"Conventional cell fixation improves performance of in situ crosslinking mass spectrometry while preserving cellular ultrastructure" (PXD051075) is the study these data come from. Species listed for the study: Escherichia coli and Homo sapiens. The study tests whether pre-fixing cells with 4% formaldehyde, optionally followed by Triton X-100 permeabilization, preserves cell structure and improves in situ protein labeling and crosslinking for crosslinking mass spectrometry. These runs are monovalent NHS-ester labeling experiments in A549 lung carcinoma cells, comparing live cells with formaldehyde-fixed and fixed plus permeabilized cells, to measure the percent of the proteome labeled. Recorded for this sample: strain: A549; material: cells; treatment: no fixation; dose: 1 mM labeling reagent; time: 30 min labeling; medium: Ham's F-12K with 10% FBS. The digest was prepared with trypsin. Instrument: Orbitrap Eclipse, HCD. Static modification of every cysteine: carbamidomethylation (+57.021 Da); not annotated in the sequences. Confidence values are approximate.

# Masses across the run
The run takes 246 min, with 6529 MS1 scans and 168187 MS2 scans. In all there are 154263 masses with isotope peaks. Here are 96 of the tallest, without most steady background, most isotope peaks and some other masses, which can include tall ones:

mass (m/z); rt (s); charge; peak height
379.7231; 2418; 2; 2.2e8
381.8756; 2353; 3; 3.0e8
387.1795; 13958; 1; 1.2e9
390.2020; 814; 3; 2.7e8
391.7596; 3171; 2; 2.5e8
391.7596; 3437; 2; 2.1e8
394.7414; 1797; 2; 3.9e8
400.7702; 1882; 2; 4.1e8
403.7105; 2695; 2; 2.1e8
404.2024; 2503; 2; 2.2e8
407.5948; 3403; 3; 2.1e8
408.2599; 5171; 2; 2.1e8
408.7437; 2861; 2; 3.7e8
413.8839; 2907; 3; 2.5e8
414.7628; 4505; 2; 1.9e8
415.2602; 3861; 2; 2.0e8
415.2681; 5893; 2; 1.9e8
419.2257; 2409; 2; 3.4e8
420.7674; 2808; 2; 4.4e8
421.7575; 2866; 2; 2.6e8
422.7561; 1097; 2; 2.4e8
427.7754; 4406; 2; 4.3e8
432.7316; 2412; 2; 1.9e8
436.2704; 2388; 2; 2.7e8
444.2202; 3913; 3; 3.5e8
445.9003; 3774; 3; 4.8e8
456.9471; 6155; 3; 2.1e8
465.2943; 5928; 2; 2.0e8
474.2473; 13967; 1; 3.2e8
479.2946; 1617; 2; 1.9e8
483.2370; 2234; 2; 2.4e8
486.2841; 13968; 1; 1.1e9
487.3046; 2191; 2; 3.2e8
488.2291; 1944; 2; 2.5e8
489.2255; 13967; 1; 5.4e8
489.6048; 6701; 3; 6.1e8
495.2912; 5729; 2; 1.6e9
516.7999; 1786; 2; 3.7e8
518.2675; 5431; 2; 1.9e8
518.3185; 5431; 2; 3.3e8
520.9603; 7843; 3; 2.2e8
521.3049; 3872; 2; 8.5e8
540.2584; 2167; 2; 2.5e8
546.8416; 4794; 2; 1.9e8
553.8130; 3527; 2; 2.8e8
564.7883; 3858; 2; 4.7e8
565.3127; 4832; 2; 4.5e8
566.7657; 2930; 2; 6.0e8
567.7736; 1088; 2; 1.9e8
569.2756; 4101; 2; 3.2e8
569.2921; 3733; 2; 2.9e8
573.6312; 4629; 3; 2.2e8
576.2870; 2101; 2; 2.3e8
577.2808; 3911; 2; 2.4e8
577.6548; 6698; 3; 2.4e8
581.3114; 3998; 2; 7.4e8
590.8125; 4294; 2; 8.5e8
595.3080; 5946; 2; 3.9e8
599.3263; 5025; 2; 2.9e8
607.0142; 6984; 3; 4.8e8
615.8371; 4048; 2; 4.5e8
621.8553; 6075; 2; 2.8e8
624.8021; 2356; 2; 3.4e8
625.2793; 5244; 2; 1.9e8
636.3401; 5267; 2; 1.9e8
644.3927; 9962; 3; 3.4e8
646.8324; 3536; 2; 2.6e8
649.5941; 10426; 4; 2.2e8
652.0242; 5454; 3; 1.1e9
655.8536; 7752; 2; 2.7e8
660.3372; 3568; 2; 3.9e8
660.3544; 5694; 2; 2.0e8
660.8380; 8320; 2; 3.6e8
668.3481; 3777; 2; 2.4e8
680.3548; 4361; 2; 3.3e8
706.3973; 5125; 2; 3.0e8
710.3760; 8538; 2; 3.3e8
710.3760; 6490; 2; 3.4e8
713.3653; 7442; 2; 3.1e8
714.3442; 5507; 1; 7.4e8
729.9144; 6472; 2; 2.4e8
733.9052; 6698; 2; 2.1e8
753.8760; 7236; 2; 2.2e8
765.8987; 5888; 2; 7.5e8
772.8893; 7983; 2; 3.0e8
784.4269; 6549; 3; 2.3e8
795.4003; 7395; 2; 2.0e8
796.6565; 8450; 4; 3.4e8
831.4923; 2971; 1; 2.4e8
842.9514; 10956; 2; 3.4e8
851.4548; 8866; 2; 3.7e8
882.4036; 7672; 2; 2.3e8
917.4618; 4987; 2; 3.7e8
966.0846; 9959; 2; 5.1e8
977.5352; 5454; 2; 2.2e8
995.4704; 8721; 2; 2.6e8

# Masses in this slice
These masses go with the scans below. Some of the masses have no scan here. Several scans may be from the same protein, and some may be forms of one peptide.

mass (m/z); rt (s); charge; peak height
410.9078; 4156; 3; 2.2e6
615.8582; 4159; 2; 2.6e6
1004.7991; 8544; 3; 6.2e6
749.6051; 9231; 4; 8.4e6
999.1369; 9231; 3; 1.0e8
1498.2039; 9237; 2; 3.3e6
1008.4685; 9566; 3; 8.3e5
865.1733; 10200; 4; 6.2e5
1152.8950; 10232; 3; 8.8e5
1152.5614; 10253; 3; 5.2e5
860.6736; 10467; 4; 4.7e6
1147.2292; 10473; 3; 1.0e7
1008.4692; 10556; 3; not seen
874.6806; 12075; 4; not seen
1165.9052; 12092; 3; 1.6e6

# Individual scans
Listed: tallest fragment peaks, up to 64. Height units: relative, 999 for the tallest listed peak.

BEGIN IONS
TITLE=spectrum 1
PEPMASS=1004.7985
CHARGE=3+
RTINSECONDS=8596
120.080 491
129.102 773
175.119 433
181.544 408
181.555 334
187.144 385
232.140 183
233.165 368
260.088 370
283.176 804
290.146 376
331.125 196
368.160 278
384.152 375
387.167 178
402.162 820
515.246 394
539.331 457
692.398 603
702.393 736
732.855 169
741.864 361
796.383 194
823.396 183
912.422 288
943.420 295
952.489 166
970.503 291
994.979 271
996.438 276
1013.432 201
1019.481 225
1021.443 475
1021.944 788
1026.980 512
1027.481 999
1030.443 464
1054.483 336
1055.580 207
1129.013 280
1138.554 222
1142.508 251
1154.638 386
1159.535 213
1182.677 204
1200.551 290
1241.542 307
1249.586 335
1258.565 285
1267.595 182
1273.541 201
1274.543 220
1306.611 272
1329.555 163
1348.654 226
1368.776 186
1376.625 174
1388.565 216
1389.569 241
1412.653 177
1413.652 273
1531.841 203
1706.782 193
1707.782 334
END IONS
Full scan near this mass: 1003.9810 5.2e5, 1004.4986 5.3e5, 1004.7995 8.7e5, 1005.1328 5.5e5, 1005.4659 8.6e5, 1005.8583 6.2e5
Annotated peaks: nothing assigned
Plausible peptides: unassigned

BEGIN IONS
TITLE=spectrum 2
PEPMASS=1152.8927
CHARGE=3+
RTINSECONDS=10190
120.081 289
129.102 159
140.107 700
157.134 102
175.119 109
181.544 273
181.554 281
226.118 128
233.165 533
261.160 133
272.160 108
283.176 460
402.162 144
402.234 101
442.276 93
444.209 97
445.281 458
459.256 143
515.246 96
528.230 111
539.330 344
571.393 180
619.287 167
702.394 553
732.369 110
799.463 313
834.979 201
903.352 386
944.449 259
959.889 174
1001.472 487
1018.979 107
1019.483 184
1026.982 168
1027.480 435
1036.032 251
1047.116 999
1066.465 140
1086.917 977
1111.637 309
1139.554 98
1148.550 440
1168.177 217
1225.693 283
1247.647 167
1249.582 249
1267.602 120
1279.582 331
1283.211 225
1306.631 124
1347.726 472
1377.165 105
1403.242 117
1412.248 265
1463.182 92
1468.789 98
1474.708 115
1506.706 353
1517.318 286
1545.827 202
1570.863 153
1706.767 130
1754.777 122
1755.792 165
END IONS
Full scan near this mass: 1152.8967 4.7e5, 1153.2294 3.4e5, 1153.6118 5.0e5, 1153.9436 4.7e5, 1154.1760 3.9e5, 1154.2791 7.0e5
Annotated peaks: y(1) at 175.119; y(4) at 442.276; y(5) at 539.330; y(6) at 702.394; y(11) at 1267.602; y(15) at 1754.777; y(18)++ at 1018.979; b(2) at 261.160; b(3) at 445.281; y(11)-H2O at 1249.582; a(2) at 233.165; immonium F at 120.081; y(18)++ iso1 at 1019.483; y(15) iso1 at 1755.792
Plausible peptides:
#1 FLK(prop)SGDAAIVDM(ox)VPGKPMCVESFSDYPPLGR picked at isotope +1, probability 30%
#2 FLK(prop)SGDAAIVDMVPGKPM(ox)CVESFSDYPPLGR picked at isotope +1, probability 10%
#3 other, probability 60%
Protein: Elongation factor 1-alpha 1 (EEF1A1, P68104) (or a close relative), if the peptide is right

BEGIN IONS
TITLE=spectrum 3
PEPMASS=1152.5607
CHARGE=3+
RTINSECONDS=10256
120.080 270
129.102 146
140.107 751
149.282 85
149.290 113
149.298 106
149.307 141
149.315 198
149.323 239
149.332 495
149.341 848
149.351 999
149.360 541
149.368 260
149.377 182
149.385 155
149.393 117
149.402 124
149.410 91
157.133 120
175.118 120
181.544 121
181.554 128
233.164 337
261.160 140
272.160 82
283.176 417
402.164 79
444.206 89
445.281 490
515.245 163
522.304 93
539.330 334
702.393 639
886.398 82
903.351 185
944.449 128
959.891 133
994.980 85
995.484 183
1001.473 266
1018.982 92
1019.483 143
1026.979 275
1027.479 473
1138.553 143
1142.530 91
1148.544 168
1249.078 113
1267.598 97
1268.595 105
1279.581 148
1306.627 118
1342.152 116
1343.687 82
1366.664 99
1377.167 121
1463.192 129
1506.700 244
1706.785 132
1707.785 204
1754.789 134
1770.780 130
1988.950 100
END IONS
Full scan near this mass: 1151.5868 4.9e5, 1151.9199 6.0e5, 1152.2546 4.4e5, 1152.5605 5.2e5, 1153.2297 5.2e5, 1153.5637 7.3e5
Annotated peaks: y(1) at 175.118; y(5) at 539.330; y(6) at 702.393; y(10) at 1138.553; y(11) at 1267.598; y(12) at 1366.664; y(15) at 1770.780; y(18)++ at 1026.979; y(22)++ at 1249.078; b(2) at 261.160; b(3) at 445.281; y(5)-NH3 at 522.304; y(15)-CH4SO at 1706.785; y(18)-CH4SO at 1988.950; y(18)-CH4SO++ at 994.980; a(2) at 233.164; int PGK at 283.176; int K(prop)SGD at 444.206; immonium F at 120.080; y(18)-CH4SO++ iso1 at 995.484; y(18)++ iso1 at 1027.479; y(11) iso1 at 1268.595; y(15)-CH4SO iso1 at 1707.785
Plausible peptides:
#1 FLK(prop)SGDAAIVDMVPGKPM(ox)CVESFSDYPPLGR, probability 20%
#2 FLK(prop)SGDAAIVDM(ox)VPGKPMCVESFSDYPPLGR, probability 15%
#3 other, probability 65%
Protein: Elongation factor 1-alpha 1 (EEF1A1, P68104) (or a close relative), if the peptide is right

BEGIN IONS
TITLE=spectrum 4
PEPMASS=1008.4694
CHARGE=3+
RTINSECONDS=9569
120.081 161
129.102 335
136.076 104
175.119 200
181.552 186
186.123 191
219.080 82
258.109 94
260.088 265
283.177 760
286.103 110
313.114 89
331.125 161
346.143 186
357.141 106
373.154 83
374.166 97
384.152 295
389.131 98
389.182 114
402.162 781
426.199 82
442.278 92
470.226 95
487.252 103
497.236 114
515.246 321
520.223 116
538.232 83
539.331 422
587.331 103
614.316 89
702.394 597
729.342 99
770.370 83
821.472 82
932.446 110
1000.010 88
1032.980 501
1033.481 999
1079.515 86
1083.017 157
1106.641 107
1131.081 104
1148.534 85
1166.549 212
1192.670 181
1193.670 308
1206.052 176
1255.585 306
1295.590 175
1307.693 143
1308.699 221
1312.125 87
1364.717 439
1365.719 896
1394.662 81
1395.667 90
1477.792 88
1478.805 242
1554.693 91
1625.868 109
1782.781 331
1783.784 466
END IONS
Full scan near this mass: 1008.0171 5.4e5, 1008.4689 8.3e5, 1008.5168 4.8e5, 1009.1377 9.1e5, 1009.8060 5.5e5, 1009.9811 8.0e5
Annotated peaks: y(1) at 175.119; y(4) at 442.278; y(5) at 539.331; y(6) at 702.394; y(8) at 932.446; y(9) at 1079.515; y(10) at 1166.549; y(11) at 1295.590; y(12) at 1394.662; y(13) at 1554.693; y(15) at 1782.781; y(18)++ at 1032.980; b(3) at 260.088; b(4) at 331.125; b(5) at 402.162; b(6) at 515.246; b(7) at 614.316; b(8) at 729.342; y(10)-H2O at 1148.534; b(4)-H2O at 313.114; b(5)-H2O at 384.152; b(6)-H2O at 497.236; a(5) at 374.166; a(6) at 487.252; int DAA at 258.109; int PGK at 283.177; int VDM at 346.143; int PMC at 389.131; immonium F at 120.081; immonium Y at 136.076; y(18)++ iso1 at 1033.481; y(12) iso1 at 1395.667; y(15) iso1 at 1783.784
Plausible peptides:
#1 SGDAAIVDMVPGKPMCVESFS(fo)DYPPLGR, probability 85%
#2 other, probability 15%
Protein: Elongation factor 1-alpha 1 (EEF1A1, P68104) (or a close relative)

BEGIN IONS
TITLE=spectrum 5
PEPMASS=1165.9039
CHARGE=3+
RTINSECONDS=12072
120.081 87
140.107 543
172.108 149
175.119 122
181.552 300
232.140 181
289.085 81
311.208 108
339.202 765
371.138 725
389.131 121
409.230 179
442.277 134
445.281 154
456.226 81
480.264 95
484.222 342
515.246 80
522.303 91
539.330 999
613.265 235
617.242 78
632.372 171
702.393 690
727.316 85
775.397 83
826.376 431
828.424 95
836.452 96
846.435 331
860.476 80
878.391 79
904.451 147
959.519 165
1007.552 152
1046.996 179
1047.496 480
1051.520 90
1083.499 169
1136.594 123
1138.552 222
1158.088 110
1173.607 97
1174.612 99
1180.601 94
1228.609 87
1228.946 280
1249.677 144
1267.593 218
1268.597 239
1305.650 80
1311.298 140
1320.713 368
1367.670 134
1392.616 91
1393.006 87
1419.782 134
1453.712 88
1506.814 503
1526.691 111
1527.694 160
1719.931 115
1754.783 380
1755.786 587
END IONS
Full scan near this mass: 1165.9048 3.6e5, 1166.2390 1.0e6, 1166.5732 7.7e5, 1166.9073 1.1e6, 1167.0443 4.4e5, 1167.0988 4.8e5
Compared with scan 4, the neutral mass is about 472.30 Da heavier. Recurring here: scan 4's y(1), y(4), y(5) and y(6).
Annotated peaks: y(1) at 175.119; y(2) at 232.140; y(4) at 442.277; y(5) at 539.330; y(6) at 702.393; y(8) at 904.451; y(9) at 1051.520; y(10) at 1138.552; y(11) at 1267.593; y(13) at 1526.691; y(15) at 1754.783; y(18)++ at 1046.996; b(3) at 445.281; b(7) at 775.397; b(8) at 846.435; b(9) at 959.519; b(9)++ at 480.264; b(11) at 1173.607; y(5)-NH3 at 522.303; b(8)-H2O at 828.424; int PGK(prop) at 339.202; int PMC at 389.131; int PMCVE at 617.242; immonium F at 120.081; b(11) iso1 at 1174.612; y(11) iso1 at 1268.597; y(13) iso1 at 1527.694; y(15) iso1 at 1755.786
Plausible peptides:
#1 FLK(prop)SGDAAIVDMVPGK(prop)PMCVESFSDYPPLGR, probability 90%
Protein: Elongation factor 1-alpha 1 (EEF1A1, P68104) (or a close relative)

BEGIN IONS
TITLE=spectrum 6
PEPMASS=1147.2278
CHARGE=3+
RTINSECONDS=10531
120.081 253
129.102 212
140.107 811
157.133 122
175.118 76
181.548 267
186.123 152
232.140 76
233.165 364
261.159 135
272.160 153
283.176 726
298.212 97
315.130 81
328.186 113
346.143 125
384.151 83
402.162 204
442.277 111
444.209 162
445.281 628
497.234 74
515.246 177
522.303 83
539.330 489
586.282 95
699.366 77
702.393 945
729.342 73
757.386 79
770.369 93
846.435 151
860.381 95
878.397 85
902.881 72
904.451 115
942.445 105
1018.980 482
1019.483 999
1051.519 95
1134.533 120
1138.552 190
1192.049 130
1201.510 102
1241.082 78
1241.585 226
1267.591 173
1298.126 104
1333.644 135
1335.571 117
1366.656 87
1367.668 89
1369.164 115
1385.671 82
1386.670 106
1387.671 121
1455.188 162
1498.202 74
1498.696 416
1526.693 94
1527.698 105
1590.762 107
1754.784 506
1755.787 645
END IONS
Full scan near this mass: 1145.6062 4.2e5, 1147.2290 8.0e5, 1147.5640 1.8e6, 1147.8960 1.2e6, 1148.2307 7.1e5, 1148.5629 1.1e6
Compared with scan 5, this peptide measures about 56.03 Da lighter. Shared peaks include scan 5's y(5), y(6), y(8), y(9), y(10), y(11), y(13) and y(15). Moved by the same mass, divided by the ion's charge: that scan's y(18)++ to 1018.980.
Annotated peaks: y(1) at 175.118; y(2) at 232.140; y(4) at 442.277; y(5) at 539.330; y(6) at 702.393; y(8) at 904.451; y(9) at 1051.519; y(10) at 1138.552; y(11) at 1267.591; y(12) at 1366.656; y(13) at 1526.693; y(15) at 1754.784; y(18)++ at 1018.980; y(22)++ at 1241.082; y(28)++ at 1498.202; b(2) at 261.159; b(3) at 445.281; b(8) at 846.435; y(5)-NH3 at 522.303; b(7)-H2O at 757.386; a(2) at 233.165; int GK at 186.123; int K(prop)S at 272.160; int PGK at 283.176; int LK(prop) at 298.212; int GDAA at 315.130; int IVD at 328.186; int VDM at 346.143; int K(prop)SGD at 444.209; immonium F at 120.081; y(18)++ iso1 at 1019.483; y(12) iso1 at 1367.668; y(13) iso1 at 1527.698; y(15) iso1 at 1755.787
Plausible peptides:
#1 FLK(prop)SGDAAIVDMVPGKPMCVESFSDYPPLGR, probability 90%
Protein: Elongation factor 1-alpha 1 (EEF1A1, P68104) (or a close relative)

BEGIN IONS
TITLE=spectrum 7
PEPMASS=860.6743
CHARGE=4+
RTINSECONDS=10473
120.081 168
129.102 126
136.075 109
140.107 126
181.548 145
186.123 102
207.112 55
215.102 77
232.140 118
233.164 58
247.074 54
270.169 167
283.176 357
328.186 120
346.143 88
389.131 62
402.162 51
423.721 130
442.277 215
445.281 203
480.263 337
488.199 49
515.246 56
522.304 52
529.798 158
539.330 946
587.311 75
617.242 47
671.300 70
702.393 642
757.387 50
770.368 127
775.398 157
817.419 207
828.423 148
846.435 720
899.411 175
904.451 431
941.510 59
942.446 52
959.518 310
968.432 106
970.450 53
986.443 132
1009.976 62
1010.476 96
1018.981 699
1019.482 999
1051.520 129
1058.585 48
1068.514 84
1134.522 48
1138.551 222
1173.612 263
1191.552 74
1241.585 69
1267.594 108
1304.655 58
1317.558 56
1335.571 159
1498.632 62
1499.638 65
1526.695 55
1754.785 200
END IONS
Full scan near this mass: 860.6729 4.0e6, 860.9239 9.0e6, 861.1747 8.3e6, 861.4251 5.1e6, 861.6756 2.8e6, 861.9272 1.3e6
Annotated peaks: nothing assigned
Plausible peptides: no reliable match

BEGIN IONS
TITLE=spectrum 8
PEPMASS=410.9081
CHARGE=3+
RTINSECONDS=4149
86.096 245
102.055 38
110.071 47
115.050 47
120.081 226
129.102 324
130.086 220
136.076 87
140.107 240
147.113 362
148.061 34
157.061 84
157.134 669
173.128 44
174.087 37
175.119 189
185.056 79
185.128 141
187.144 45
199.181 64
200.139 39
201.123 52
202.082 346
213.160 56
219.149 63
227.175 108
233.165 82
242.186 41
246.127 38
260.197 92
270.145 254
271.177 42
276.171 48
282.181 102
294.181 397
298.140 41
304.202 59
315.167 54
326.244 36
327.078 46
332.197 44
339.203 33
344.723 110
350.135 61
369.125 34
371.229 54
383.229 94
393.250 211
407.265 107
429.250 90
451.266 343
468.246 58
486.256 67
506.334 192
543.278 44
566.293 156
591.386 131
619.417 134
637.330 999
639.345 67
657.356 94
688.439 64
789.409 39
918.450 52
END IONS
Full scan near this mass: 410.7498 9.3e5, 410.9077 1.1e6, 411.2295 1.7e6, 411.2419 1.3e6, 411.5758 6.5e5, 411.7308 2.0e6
Annotated peaks: y(1) at 147.113; y(2) at 260.197; y(3) at 407.265; y(4) at 591.386; y(5) at 688.439; y(5)++ at 344.723; b(2) at 242.186; b(3) at 371.229; b(4) at 486.256; b(5) at 543.278; y(1)-H2O at 129.102; y(1)-NH3 at 130.086; b(4)-H2O at 468.246; int GPK(prop) at 339.203; int PK(prop)F at 429.250; immonium L/I at 86.096; immonium E at 102.055; immonium F at 120.081
Plausible peptides:
#1 KLEDGPK(prop)FLK, probability 90%
Protein: Elongation factor 1-alpha 1 (EEF1A1, P68104) (or a close relative)

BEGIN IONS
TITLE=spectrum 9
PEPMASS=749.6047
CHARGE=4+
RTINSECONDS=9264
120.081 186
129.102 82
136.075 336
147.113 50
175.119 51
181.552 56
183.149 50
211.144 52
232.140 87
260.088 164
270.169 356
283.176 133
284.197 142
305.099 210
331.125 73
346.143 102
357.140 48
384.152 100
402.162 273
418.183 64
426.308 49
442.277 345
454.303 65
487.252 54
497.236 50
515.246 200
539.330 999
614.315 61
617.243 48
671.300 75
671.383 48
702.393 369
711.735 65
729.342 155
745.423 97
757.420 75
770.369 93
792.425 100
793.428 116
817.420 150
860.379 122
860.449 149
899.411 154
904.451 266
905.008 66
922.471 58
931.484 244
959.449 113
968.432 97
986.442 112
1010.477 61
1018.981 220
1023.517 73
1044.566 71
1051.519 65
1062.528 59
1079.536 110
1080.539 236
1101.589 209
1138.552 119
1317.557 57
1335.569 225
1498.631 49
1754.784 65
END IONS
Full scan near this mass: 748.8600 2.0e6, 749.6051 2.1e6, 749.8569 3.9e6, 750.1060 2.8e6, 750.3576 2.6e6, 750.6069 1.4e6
Against scan 4, this peptide measures about 28.00 Da lighter. Shared peaks include scan 4's b(5), b(6), b(7), b(8), y(1), y(4), y(5) and y(6). Shifted by that mass, divided by the ion's charge: that scan's y(8) to 904.451, y(9) to 1051.519, y(10) to 1138.552, y(15) to 1754.784, y(18)++ to 1018.981.
Annotated peaks: y(1) at 175.119; y(2) at 232.140; y(4) at 442.277; y(5) at 539.330; y(5)++ at 270.169; y(6) at 702.393; y(7) at 817.420; y(8) at 904.451; y(9) at 1051.519; y(10) at 1138.552; y(15) at 1754.784; y(18)++ at 1018.981; b(3) at 260.088; b(4) at 331.125; b(5) at 402.162; b(6) at 515.246; b(7) at 614.315; b(8) at 729.342; b(9) at 860.379; b(10) at 959.449; y(18)-NH3++ at 1010.477; b(5)-H2O at 384.152; b(6)-H2O at 497.236; a(6) at 487.252; int PL-CO at 183.149; int PL at 211.144; int PGK at 283.176; int AIV at 284.197; int VDM at 346.143; int PMCVE at 617.243; int PGKPMC at 671.300; immonium F at 120.081; immonium Y at 136.075
Plausible peptides:
#1 SGDAAIVDMVPGKPMCVESFSDYPPLGR, probability 99%
Protein: Elongation factor 1-alpha 1 (EEF1A1, P68104) (or a close relative)

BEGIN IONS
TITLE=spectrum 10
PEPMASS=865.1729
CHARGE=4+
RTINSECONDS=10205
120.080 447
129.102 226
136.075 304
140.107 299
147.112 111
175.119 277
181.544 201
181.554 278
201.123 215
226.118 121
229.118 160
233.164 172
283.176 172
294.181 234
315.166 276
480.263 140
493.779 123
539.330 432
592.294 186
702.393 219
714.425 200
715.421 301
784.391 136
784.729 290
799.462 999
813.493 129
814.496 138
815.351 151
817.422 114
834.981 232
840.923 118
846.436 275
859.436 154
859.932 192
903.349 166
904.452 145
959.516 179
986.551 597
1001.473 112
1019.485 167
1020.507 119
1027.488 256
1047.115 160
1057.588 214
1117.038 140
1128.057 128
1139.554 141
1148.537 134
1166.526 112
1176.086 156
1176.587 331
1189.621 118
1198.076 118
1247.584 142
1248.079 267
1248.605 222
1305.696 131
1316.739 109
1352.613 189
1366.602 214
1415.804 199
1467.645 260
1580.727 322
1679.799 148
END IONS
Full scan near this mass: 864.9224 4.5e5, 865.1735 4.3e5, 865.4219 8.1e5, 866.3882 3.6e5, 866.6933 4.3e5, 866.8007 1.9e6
Annotated peaks: y(1) at 175.119; y(5) at 539.330; y(6) at 702.393; y(7) at 817.422; y(8) at 904.452; b(8) at 846.436; b(9) at 959.516; b(9)++ at 480.263; a(2) at 233.164; immonium F at 120.080; immonium Y at 136.075
Plausible peptides:
#1 FLK(prop)SGDAAIVDMVPGKPM(ox)CVESFSDYPPLGR picked at isotope +2, probability 20%
#2 FLK(prop)SGDAAIVDM(ox)VPGKPMCVESFSDYPPLGR picked at isotope +2, probability 15%
#3 other, probability 65%
Protein: Elongation factor 1-alpha 1 (EEF1A1, P68104) (or a close relative), if the peptide is right

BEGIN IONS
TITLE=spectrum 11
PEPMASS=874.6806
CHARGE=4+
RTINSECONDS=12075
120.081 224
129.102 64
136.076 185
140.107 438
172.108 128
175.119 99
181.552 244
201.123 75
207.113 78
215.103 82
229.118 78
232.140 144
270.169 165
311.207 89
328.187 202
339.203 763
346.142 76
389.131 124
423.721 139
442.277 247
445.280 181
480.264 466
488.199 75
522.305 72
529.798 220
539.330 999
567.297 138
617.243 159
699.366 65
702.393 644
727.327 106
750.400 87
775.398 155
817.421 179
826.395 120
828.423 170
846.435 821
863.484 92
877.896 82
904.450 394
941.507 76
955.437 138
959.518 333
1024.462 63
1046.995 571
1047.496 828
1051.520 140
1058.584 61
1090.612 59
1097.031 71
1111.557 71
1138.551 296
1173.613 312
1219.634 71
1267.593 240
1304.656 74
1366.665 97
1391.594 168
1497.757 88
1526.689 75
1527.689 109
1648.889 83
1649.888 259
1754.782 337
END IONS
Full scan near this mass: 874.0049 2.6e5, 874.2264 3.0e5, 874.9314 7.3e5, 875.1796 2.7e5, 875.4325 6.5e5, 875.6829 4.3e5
Same neutral mass as scan 5, in a different charge state and at about the same time. The peaks in common include that scan's y(6), y(8), y(9), y(10), y(11), y(13), y(15) and y(18)++.
Annotated peaks: y(1) at 175.119; y(2) at 232.140; y(4) at 442.277; y(5) at 539.330; y(5)++ at 270.169; y(6) at 702.393; y(7) at 817.421; y(8) at 904.450; y(9) at 1051.520; y(10) at 1138.551; y(11) at 1267.593; y(12) at 1366.665; y(13) at 1526.689; y(15) at 1754.782; y(15)++ at 877.896; y(18)++ at 1046.995; b(3) at 445.280; b(7) at 775.398; b(8) at 846.435; b(8)++ at 423.721; b(9) at 959.518; b(9)++ at 480.264; b(10) at 1058.584; b(10)++ at 529.798; b(11) at 1173.613; b(12) at 1304.656; y(5)-NH3 at 522.305; b(8)-H2O at 828.423; b(9)-H2O at 941.507; int VE-CO at 201.123; int VD at 215.103; int VE at 229.118; int IVD at 328.187; int PGK(prop) at 339.203; int VDM at 346.142; int PMC at 389.131; int PMCV at 488.199; int PGK(prop)PM at 567.297; int PMCVE at 617.243; int PGK(prop)PMC at 727.327; immonium F at 120.081; immonium Y at 136.076; y(18)++ iso1 at 1047.496; y(13) iso1 at 1527.689
Plausible peptides:
#1 FLK(prop)SGDAAIVDMVPGK(prop)PMCVESFSDYPPLGR, probability 80%
#2 other, probability 20%
Protein: Elongation factor 1-alpha 1 (EEF1A1, P68104) (or a close relative), if the peptide is right

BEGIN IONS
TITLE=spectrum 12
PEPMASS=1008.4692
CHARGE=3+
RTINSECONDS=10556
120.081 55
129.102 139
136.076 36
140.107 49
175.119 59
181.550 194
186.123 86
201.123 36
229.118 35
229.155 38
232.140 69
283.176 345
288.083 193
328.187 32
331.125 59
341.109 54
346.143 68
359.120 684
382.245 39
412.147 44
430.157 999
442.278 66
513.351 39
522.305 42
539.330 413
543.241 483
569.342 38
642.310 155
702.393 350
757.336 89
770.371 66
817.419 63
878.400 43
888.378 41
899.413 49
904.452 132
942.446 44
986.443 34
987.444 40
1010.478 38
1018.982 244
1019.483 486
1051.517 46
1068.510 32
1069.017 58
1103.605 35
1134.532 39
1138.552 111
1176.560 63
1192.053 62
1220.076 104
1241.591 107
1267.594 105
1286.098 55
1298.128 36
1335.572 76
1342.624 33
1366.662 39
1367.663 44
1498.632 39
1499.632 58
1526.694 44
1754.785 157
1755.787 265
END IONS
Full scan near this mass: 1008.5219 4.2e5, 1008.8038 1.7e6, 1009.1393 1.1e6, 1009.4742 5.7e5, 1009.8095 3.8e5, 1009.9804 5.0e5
Same precursor as scan 4, but 16 min later. A modification may sit on another residue here, which would move the fragments between the two sites. Shared peaks include that scan's y(1), y(4), y(5) and y(6).
Annotated peaks: y(1) at 175.119; y(2) at 232.140; y(4) at 442.278; y(5) at 539.330; y(6) at 702.393; y(7) at 817.419; y(8) at 904.452; y(9) at 1051.517; y(10) at 1138.552; y(11) at 1267.594; y(13) at 1526.694; y(15) at 1754.785; y(18)++ at 1018.982; y(19)++ at 1068.510; b(3) at 288.083; b(4) at 359.120; b(5) at 430.157; b(6) at 543.241; b(7) at 642.310; b(8) at 757.336; b(9) at 888.378; b(10) at 987.444; b(14) at 1366.662; y(5)-NH3 at 522.305; y(18)-NH3++ at 1010.478; b(4)-H2O at 341.109; b(5)-H2O at 412.147; a(4) at 331.125; int GK at 186.123; int VE-CO at 201.123; int VE at 229.118; int PGK at 283.176; int IVD at 328.187; int VDM at 346.143; int VPGK at 382.245; immonium F at 120.081; immonium Y at 136.076; y(18)++ iso1 at 1019.483; y(19)++ iso1 at 1069.017; b(14) iso1 at 1367.663; y(15) iso1 at 1755.787
Plausible peptides:
#1 (fo)-SGDAAIVDMVPGKPMCVESFSDYPPLGR, probability 90%
Protein: Elongation factor 1-alpha 1 (EEF1A1, P68104) (or a close relative)

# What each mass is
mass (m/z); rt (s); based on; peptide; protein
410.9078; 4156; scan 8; KLEDGPK(prop)FLK; EEF1A1 (or a close relative)
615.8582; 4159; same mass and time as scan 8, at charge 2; KLEDGPK(prop)FLK; EEF1A1 (or a close relative)
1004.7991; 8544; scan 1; unknown; -
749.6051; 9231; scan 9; SGDAAIVDMVPGKPMCVESFSDYPPLGR; EEF1A1 (or a close relative)
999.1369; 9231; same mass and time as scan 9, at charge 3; SGDAAIVDMVPGKPMCVESFSDYPPLGR; EEF1A1 (or a close relative)
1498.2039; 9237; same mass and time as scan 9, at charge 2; SGDAAIVDMVPGKPMCVESFSDYPPLGR; EEF1A1 (or a close relative)
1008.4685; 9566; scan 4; SGDAAIVDMVPGKPMCVESFS(fo)DYPPLGR; EEF1A1 (or a close relative)
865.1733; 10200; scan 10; FLK(prop)SGDAAIVDMVPGKPM(ox)CVESFSDYPPLGR picked at isotope +2 (only a guess); EEF1A1 (or a close relative), if the peptide is right
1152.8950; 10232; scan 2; FLK(prop)SGDAAIVDM(ox)VPGKPMCVESFSDYPPLGR picked at isotope +1 (only a guess); EEF1A1 (or a close relative), if the peptide is right
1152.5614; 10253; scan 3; FLK(prop)SGDAAIVDMVPGKPM(ox)CVESFSDYPPLGR (only a guess); EEF1A1 (or a close relative), if the peptide is right
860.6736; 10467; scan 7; unknown; -
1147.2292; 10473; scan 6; FLK(prop)SGDAAIVDMVPGKPMCVESFSDYPPLGR; EEF1A1 (or a close relative)
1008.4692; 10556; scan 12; (fo)-SGDAAIVDMVPGKPMCVESFSDYPPLGR; EEF1A1 (or a close relative)
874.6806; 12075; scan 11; FLK(prop)SGDAAIVDMVPGK(prop)PMCVESFSDYPPLGR (uncertain); EEF1A1 (or a close relative), if the peptide is right
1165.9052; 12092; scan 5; FLK(prop)SGDAAIVDMVPGK(prop)PMCVESFSDYPPLGR; EEF1A1 (or a close relative)

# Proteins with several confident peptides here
- Scans 4, 5, 6, 8, 9 and 12: 3 peptides of Elongation factor 1-alpha 1 (EEF1A1, P68104). These scans cover residues 386-423 of its 462 residues. Each could also come from a close relative. Scans 2, 3, 10 and 11 may belong here too.